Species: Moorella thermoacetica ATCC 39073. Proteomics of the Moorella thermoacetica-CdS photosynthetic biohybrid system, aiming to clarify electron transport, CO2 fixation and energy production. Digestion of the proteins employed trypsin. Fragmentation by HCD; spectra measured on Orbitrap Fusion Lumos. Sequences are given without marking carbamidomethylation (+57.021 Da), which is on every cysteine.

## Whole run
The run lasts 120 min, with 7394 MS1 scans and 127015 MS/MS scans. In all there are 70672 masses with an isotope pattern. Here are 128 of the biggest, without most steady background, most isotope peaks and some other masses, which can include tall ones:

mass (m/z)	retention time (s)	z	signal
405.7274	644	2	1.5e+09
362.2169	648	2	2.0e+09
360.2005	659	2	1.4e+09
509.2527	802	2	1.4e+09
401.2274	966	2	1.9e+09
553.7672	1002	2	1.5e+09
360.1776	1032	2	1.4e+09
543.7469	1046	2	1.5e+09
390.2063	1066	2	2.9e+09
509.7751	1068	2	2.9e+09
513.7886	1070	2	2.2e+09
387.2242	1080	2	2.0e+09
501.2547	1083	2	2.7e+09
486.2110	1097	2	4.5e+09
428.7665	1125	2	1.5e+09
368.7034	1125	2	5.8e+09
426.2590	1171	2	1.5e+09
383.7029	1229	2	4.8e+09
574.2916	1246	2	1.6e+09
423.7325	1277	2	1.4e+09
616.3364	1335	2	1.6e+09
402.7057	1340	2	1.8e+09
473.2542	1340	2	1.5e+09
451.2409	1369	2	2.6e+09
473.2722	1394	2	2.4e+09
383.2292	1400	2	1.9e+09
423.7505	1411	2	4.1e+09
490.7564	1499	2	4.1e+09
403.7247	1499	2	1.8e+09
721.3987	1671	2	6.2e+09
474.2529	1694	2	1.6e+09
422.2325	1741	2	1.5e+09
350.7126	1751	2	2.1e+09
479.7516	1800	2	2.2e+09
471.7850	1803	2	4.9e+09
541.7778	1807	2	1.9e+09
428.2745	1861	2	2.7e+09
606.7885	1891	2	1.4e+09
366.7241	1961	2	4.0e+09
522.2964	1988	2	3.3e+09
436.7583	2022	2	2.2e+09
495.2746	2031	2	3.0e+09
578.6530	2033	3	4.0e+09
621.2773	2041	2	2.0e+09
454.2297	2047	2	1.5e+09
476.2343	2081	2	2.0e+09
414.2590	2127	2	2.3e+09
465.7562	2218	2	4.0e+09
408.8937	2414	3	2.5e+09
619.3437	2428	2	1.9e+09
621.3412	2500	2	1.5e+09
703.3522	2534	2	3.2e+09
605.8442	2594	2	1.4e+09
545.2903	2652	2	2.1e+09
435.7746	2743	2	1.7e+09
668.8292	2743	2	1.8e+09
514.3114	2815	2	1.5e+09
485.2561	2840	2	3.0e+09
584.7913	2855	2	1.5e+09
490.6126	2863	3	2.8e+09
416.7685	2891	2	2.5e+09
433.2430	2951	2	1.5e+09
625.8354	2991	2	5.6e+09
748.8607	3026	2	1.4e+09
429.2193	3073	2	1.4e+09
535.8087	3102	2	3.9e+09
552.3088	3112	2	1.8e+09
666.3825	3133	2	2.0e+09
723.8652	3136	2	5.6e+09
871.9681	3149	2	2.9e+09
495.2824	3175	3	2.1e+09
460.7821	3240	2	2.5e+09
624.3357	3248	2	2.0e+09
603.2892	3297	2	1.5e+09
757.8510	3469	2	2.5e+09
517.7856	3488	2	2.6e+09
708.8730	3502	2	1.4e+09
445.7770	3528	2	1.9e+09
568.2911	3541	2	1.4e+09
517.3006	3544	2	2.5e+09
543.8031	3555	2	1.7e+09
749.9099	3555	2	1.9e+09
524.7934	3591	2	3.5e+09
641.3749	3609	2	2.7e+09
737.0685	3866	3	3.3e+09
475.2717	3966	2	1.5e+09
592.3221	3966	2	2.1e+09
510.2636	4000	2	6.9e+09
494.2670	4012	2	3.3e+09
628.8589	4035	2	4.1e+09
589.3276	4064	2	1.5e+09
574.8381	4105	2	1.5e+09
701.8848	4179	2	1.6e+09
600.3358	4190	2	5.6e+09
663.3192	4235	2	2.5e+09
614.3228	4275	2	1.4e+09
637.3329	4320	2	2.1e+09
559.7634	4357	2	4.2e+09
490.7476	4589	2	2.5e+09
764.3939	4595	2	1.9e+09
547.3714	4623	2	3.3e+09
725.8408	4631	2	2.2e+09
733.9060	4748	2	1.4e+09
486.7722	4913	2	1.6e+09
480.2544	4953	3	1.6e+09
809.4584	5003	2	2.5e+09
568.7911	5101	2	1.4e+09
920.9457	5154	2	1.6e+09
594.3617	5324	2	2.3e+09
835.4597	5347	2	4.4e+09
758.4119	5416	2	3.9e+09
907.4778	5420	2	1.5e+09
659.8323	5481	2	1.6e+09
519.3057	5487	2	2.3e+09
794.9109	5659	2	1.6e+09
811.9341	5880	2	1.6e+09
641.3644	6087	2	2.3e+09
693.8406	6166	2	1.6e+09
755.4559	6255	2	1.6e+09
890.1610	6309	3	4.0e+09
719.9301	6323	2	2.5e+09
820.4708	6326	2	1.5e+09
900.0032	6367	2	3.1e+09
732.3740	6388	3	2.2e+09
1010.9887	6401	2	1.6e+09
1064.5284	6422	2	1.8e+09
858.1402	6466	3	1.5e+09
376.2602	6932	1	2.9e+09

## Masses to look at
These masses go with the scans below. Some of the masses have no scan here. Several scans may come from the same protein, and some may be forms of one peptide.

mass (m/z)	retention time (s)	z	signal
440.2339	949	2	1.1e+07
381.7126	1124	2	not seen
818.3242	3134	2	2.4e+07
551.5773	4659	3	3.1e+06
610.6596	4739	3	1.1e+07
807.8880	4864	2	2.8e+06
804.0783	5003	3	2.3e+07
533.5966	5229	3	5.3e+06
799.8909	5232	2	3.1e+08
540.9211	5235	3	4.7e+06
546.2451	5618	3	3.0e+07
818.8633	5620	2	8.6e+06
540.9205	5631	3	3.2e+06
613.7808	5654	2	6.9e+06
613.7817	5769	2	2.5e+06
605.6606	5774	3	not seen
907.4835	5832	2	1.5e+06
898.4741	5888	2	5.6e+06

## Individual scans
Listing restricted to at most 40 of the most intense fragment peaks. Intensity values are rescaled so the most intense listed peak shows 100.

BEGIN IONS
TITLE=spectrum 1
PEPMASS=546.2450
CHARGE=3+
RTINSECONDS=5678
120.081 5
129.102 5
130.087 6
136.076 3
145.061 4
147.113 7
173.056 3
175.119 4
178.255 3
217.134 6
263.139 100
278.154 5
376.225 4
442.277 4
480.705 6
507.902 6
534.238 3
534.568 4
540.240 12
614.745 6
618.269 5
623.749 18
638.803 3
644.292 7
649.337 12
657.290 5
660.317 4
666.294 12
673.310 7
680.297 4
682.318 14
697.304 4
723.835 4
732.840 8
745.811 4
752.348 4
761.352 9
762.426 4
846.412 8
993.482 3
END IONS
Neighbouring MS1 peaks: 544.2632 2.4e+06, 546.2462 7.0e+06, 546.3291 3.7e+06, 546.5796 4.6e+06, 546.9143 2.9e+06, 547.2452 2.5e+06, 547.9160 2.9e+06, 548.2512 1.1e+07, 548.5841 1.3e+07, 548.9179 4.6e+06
Top hit: DGTSVEFTIGSNIMK and a calcium ion in place of two protons (+37.947 Da), position not fixed by the fragments (prob. 90%)
Peaks accounted for: 682.318 y12^2; 649.337 y6; 540.240 precursor-H2O^3; 761.352 y14^2; 732.840 y13^2; 673.310 y12-H2O^2; 147.113 y1; 130.087 y1-NH3; 507.902 y14^3; 129.102 y1-H2O; 120.081 Imm-F; 278.154 y2; 723.835 y13-H2O^2; 762.426 y7; 752.348 y14-H2O^2; 145.061 a2; 173.056 b2; 638.803 y11^2

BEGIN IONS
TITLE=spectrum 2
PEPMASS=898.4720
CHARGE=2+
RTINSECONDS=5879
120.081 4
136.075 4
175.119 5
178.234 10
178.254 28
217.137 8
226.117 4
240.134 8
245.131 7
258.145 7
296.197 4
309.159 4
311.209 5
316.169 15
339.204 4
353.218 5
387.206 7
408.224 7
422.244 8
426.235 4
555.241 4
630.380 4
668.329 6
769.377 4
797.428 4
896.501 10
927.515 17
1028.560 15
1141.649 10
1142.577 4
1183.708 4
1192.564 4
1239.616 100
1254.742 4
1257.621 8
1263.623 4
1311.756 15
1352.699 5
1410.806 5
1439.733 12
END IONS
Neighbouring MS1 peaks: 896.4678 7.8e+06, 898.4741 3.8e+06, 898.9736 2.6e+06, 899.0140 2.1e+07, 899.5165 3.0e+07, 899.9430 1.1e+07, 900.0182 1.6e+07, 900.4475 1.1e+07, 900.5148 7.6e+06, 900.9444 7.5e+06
Top hit: LGSVSIPMDVAAQVVN(-nh3)GR (prob. 30%); else LGSVSIPMDVAAQ(-nh3)VVNGR (prob. 10%)
Fragments explained for the leading candidate: 1239.616 y12; 1439.733 y14; 896.501 y9; 240.134 b3-H2O; 258.145 b3; 1352.699 y13; 175.119 y1; 339.204 b4-H2O; 426.235 b5-H2O; 797.428 y8

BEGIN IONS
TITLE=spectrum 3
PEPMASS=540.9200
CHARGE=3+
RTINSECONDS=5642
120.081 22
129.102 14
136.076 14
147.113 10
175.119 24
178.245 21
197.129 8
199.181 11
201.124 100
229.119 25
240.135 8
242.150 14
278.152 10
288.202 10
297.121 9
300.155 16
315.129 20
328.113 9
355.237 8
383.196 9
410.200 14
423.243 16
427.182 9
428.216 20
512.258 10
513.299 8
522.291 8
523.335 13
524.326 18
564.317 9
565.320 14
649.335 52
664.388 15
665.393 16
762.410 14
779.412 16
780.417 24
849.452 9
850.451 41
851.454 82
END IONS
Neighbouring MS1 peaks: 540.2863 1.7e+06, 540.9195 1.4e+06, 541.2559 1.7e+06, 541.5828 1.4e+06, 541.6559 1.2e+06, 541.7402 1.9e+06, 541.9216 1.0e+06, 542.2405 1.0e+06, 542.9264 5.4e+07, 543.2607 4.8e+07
Top hit: DGTSVEFTIGSNIMK + a sodium ion in place of a proton (+21.982 Da) (site open) (prob. 40%)
Peaks accounted for: 649.335 y6; 120.081 Imm-F; 762.410 y7; 129.102 y1-H2O; 278.152 y2; 147.113 y1

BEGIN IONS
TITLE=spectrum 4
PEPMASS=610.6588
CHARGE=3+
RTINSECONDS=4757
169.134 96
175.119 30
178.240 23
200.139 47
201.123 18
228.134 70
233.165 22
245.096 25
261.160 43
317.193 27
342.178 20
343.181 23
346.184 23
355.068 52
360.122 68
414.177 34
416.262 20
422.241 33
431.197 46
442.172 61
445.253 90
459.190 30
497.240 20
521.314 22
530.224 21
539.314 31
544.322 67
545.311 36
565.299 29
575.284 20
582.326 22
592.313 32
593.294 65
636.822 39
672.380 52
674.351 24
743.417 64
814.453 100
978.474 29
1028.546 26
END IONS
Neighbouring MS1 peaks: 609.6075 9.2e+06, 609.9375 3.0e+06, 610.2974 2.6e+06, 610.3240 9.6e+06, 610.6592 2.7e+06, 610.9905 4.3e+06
Top hit: LGSVSIPM(ox)DVAAQVVNGR selected as M+1 (prob. 99%)
Peaks accounted for: 814.453 y8; 445.253 y4; 360.122 PM(ox)D internal; 544.322 y5; 743.417 y7; 672.380 y6; 636.822 y12^2; 539.314 b6-H2O; 175.119 y1; 459.190 PM(ox)DV internal; 1028.546 y10; 346.184 y3

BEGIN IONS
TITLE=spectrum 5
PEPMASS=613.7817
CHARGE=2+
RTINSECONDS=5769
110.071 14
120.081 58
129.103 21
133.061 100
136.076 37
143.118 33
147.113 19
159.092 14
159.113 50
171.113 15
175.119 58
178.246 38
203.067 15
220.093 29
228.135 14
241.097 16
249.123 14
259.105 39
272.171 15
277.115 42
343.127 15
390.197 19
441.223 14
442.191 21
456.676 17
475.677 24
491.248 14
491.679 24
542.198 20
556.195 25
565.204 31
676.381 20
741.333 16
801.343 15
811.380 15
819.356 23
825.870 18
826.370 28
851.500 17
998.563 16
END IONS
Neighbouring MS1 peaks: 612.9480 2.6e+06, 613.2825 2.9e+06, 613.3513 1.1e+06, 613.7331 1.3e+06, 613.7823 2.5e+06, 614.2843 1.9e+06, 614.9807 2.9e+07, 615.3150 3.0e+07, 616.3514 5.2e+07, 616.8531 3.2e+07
Top hit: DGTSVEFTIGSN (prob. 90%)
Peaks accounted for: 133.061 y1; 120.081 Imm-F; 277.115 y3; 259.105 y3-H2O; 220.093 y2; 819.356 b8-H2O; 442.191 b5-H2O; 390.197 y4; 343.127 b4-H2O; 203.067 y2-NH3; 491.248 y5

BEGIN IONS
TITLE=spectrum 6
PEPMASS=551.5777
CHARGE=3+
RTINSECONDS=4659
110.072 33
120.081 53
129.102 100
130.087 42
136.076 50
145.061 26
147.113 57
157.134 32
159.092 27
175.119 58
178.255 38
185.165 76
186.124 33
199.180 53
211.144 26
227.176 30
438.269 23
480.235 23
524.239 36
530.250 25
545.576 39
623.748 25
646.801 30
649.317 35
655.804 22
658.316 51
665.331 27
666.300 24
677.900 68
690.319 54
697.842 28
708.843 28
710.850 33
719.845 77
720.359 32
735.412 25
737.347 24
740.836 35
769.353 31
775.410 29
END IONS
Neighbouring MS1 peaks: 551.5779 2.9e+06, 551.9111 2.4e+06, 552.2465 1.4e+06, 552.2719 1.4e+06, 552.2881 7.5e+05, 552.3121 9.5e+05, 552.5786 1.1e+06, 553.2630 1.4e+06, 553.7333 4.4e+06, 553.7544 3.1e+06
Top hit: DGTSVEFTIGSNIM(ox)K with a calcium ion in place of two protons (+37.947 Da) (unlocalised) (prob. 40%)
Peaks accounted for: 129.102 y1-H2O; 147.113 y1; 690.319 y12^2; 120.081 Imm-F; 658.316 y12-CH4SO^2; 130.087 y1-NH3; 545.576 precursor-H2O^3; 740.836 y13^2; 769.353 y14^2; 646.801 y11^2; 708.843 y13-CH4SO^2; 665.331 y6; 145.061 a2; 530.250 precursor-CH4SO^3; 737.347 y14-CH4SO^2

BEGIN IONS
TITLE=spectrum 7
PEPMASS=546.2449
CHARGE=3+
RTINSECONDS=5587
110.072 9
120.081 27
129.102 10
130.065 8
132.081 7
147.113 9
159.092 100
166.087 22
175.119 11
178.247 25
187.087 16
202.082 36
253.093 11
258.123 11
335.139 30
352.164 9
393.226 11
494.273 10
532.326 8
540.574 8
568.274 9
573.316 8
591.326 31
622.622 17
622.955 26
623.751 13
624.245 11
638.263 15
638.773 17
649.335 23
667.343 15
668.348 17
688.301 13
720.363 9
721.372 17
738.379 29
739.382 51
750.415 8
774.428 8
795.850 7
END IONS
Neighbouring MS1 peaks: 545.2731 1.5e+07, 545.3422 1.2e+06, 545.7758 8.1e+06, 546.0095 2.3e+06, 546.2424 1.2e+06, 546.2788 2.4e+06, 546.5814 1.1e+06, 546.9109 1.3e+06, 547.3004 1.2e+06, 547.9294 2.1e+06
Top hit: DGTSVEFTIGSNIMK plus a calcium ion in place of two protons (+37.947 Da), site not determined (prob. 40%)
Peaks accounted for: 120.081 Imm-F; 649.335 y6; 129.102 y1-H2O; 147.113 y1; 540.574 precursor-NH3^3

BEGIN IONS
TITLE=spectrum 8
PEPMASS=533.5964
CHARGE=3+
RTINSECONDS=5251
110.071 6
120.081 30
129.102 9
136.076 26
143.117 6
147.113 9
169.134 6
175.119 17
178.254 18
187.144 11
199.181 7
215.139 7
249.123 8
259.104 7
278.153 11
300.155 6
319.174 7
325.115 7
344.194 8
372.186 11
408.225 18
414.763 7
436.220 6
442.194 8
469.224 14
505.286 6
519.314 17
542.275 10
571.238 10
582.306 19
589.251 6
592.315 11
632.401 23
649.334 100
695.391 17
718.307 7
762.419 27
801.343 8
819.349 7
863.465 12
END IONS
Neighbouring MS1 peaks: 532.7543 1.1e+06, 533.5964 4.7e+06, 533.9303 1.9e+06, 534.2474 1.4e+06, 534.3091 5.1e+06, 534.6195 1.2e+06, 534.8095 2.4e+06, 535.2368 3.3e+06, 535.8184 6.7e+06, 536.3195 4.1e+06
Relative to scan 1, the neutral mass is about 37.95 Da lighter. The peaks in common include scan 1's y1, y2, y6 and y7.
Top hit: DGTSVEFTIGSNIMK (prob. 99%)
Peaks accounted for: 649.334 y6; 120.081 Imm-F; 762.419 y7; 863.465 y8; 592.315 y5; 187.144 TI-CO internal; 278.153 y2; 372.186 IGSN internal; 571.238 b6-H2O; 129.102 y1-H2O; 147.113 y1; 249.123 FT internal; 442.194 b5-H2O; 215.139 TI internal; 259.104 GSN internal; 819.349 b8-H2O; 718.307 b7-H2O; 589.251 b6; 505.286 y4

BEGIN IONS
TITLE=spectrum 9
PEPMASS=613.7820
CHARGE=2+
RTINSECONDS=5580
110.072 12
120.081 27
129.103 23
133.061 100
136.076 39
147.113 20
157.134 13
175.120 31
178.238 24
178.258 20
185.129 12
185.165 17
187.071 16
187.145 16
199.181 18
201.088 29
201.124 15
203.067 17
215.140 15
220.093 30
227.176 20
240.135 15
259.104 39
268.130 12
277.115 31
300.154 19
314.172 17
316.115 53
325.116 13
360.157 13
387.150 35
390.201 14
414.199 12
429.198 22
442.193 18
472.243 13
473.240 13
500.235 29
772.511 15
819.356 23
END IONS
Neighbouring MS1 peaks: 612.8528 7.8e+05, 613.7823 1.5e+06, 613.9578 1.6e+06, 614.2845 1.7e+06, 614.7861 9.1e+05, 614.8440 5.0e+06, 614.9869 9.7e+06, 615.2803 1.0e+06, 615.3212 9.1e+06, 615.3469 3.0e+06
Same precursor as scan 5, but 3 min earlier. Recurring here: that scan's y1, y2, y3 and y4.
Top hit: DGTSVEFTIGSN (prob. 80%)
Peaks accounted for: 133.061 y1; 259.104 y3-H2O; 277.115 y3; 220.093 y2; 120.081 Imm-F; 819.356 b8-H2O; 442.193 b5-H2O; 203.067 y2-NH3; 390.201 y4; 473.240 y5-H2O

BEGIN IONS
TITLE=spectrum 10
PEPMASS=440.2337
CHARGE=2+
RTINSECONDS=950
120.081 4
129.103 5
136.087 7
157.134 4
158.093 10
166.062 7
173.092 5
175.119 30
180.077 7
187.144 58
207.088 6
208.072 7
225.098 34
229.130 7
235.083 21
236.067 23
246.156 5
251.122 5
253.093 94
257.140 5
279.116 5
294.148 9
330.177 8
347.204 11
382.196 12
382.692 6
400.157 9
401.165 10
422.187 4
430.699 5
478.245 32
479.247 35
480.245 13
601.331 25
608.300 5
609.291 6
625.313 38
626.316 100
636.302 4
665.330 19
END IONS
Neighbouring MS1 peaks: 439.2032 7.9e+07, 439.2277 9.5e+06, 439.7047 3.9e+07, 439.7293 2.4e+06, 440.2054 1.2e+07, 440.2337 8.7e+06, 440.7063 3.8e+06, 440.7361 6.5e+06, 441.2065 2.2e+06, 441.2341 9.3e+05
Top hit: TIGSNIM(ox)K (prob. 65%)
Peaks accounted for: 187.144 a2; 601.331 y6-CH4SO; 665.330 y6; 294.148 y2; 608.300 y5; 129.103 y1-H2O

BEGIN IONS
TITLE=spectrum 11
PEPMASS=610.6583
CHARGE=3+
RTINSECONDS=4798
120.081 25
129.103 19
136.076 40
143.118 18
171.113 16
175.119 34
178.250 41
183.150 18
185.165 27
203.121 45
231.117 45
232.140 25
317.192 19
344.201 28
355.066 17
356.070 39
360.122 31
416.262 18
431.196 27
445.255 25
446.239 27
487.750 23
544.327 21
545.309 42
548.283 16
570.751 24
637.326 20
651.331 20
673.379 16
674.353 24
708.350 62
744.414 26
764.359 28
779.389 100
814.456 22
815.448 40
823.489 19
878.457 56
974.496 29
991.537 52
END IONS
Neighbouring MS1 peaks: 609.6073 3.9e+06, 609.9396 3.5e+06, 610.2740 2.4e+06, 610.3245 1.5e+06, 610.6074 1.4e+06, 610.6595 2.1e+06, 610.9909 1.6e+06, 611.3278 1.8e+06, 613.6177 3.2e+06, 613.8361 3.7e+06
Top hit: LGSVSIPM(ox)DVAAQVVN(deam)GR (prob. 65%)
Peaks accounted for: 545.309 y5; 815.448 y8; 175.119 y1; 446.239 y4; 744.414 y7; 232.140 y2; 637.326 y12^2; 143.118 a2; 673.379 y6; 171.113 b2

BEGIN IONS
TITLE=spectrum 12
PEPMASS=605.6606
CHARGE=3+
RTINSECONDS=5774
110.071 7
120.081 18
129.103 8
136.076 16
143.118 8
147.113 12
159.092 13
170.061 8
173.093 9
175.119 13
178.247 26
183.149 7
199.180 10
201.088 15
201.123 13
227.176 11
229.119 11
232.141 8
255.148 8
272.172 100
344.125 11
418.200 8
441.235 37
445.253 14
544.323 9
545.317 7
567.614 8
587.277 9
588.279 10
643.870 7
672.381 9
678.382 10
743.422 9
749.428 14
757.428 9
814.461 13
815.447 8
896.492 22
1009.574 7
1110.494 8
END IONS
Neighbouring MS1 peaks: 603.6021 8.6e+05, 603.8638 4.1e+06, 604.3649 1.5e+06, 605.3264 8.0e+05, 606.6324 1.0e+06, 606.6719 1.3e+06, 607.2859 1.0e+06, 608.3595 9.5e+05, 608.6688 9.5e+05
Top hit: LGSVSIPMDVAAQVVNGR selected as M+2 (prob. 90%)
Peaks accounted for: 896.492 y9-NH3; 445.253 y4; 814.461 y8; 175.119 y1; 544.323 y5; 743.422 y7; 672.381 y6; 143.118 a2; 232.141 y2

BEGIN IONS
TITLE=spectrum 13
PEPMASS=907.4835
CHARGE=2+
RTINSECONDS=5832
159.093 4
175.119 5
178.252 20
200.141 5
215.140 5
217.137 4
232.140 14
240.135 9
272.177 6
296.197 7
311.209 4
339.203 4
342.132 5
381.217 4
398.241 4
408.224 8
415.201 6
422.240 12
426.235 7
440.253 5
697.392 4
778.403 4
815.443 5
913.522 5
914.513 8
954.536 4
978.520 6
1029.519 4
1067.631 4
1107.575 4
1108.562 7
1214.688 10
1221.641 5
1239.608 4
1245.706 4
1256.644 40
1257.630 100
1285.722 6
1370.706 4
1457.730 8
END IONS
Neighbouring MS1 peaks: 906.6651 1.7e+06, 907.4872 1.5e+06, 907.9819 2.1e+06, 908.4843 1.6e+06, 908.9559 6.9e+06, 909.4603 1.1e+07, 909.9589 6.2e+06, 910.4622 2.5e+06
Top hit: LGSVSIPMDVAAQVVN(deam)GR (prob. 90%)
Peaks accounted for: 1257.630 y12; 232.140 y2; 240.135 b3-H2O; 914.513 y9; 1457.730 y14; 426.235 b5-H2O; 175.119 y1; 815.443 y8; 1370.706 y13; 339.203 b4-H2O; 1029.519 y10; 1239.608 y12-H2O; 398.241 AQVV internal

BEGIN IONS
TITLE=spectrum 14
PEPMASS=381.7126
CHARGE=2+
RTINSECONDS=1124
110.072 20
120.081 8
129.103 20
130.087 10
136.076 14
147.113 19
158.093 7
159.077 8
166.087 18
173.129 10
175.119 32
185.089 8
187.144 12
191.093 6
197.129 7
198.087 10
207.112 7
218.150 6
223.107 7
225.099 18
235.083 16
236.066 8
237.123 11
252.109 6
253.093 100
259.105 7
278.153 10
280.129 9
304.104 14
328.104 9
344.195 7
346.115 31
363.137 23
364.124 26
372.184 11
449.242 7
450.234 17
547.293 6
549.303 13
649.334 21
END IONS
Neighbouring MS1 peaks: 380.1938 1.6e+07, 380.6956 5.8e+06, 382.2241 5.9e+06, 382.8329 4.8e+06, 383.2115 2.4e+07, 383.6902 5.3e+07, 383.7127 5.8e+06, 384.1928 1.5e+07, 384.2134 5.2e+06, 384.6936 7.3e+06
Compared with scan 8, this peptide measures about 836.36 Da lighter. Recurring here: that scan's y1, y2 and y6.
Top hit: IGSNIMK (prob. 75%)
Peaks accounted for: 649.334 y6; 129.103 y1-H2O; 147.113 y1; 372.184 b4; 278.153 y2; 130.087 y1-NH3; 344.195 a4

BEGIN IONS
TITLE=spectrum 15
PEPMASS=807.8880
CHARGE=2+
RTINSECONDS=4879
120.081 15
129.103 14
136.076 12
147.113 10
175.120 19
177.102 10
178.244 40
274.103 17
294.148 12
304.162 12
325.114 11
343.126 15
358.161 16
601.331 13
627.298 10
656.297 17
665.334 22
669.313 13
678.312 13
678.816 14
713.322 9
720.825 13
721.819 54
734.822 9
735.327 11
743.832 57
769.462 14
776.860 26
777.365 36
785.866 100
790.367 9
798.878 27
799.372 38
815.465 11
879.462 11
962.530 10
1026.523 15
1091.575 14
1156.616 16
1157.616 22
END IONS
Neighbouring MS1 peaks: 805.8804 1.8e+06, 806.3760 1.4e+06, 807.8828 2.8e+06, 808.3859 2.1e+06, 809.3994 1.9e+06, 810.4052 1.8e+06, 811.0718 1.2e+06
Relative to scan 8, this peptide measures about 15.99 Da heavier. The peaks in common include scan 8's y1. Moved by the same mass: scan 8's y2 to 294.148, y6 to 665.334, y8 to 879.462.
Top hit: DGTSVEFTIGSNIM(ox)K (prob. 90%)
Peaks accounted for: 799.372 precursor-NH3^2; 798.878 precursor-H2O^2; 665.334 y6; 274.103 b3; 1026.523 y9; 343.126 b4-H2O; 120.081 Imm-F; 1091.575 y10-CH4SO; 129.103 y1-H2O; 601.331 y6-CH4SO; 294.148 y2; 815.465 y8-CH4SO; 879.462 y8; 147.113 y1; 962.530 y9-CH4SO

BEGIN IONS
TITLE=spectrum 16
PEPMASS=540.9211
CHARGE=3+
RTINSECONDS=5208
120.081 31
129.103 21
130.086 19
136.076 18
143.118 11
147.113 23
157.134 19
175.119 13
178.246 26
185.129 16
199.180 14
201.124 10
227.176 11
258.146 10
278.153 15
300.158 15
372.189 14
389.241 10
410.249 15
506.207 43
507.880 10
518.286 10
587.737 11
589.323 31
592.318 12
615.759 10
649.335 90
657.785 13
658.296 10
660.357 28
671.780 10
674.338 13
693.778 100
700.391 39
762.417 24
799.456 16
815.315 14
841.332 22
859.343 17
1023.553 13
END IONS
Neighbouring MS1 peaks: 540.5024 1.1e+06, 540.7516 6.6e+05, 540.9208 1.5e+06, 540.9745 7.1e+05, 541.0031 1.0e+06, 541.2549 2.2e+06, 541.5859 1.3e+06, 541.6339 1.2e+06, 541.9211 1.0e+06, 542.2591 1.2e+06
Top hit: DGTSVEFTIGSNIMK and a sodium ion in place of a proton (+21.982 Da), position not fixed by the fragments (prob. 40%)
Peaks accounted for: 649.335 y6; 120.081 Imm-F; 762.417 y7; 147.113 y1; 841.332 b8-H2O; 129.103 y1-H2O; 130.086 y1-NH3; 859.343 b8; 278.153 y2; 372.189 IGSN internal; 674.338 y12^2; 592.318 y5; 258.146 IGS internal

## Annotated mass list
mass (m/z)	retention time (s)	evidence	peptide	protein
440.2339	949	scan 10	TIGSNIM(ox)K (uncertain)	Copper amine oxidase-like protein (Q2RG10), if the peptide is right
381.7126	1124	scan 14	IGSNIMK (uncertain)	Copper amine oxidase-like protein (Q2RG10), if the peptide is right
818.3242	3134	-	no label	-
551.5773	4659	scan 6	DGTSVEFTIGSNIM(ox)K, carrying a calcium ion in place of two protons (+37.947 Da) at an undetermined site (only a guess)	Copper amine oxidase-like protein (Q2RG10), if the peptide is right
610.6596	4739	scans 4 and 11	LGSVSIPM(ox)DVAAQVVNGR selected as M+1	Copper amine oxidase-like protein (Q2RG10)
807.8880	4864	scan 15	DGTSVEFTIGSNIM(ox)K	Copper amine oxidase-like protein (Q2RG10)
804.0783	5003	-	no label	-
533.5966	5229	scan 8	DGTSVEFTIGSNIMK	Copper amine oxidase-like protein (Q2RG10)
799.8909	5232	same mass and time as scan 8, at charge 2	DGTSVEFTIGSNIMK	Copper amine oxidase-like protein (Q2RG10)
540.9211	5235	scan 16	DGTSVEFTIGSNIMK and a sodium ion in place of a proton (+21.982 Da), position not fixed by the fragments (only a guess)	Copper amine oxidase-like protein (Q2RG10), if the peptide is right
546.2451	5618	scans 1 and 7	DGTSVEFTIGSNIMK plus a calcium ion in place of two protons (+37.947 Da), site not determined	Copper amine oxidase-like protein (Q2RG10)
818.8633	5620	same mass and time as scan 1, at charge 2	DGTSVEFTIGSNIMK with a calcium ion in place of two protons (+37.947 Da) (unlocalised)	Copper amine oxidase-like protein (Q2RG10)
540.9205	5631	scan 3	DGTSVEFTIGSNIMK with a sodium ion in place of a proton (+21.982 Da); the site is not settled (only a guess)	Copper amine oxidase-like protein (Q2RG10), if the peptide is right
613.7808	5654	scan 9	DGTSVEFTIGSN (uncertain)	Copper amine oxidase-like protein (Q2RG10), if the peptide is right
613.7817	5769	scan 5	DGTSVEFTIGSN	Copper amine oxidase-like protein (Q2RG10)
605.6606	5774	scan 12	LGSVSIPMDVAAQVVNGR selected as M+2	Copper amine oxidase-like protein (Q2RG10)
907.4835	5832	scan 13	LGSVSIPMDVAAQVVN(deam)GR	Copper amine oxidase-like protein (Q2RG10)
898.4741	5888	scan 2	LGSVSIPMDVAAQVVN(-nh3)GR (only a guess)	Copper amine oxidase-like protein (Q2RG10), if the peptide is right

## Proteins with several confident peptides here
- Scans 1, 4, 5, 8, 12, 13 and 15: 3 peptides of Copper amine oxidase-like protein (Moth_2343, Q2RG10). These scans cover residues 689-721 of its 751 residues. Scans 2, 3, 6, 7, 9, 10, 11, 14 and 16 may belong here too.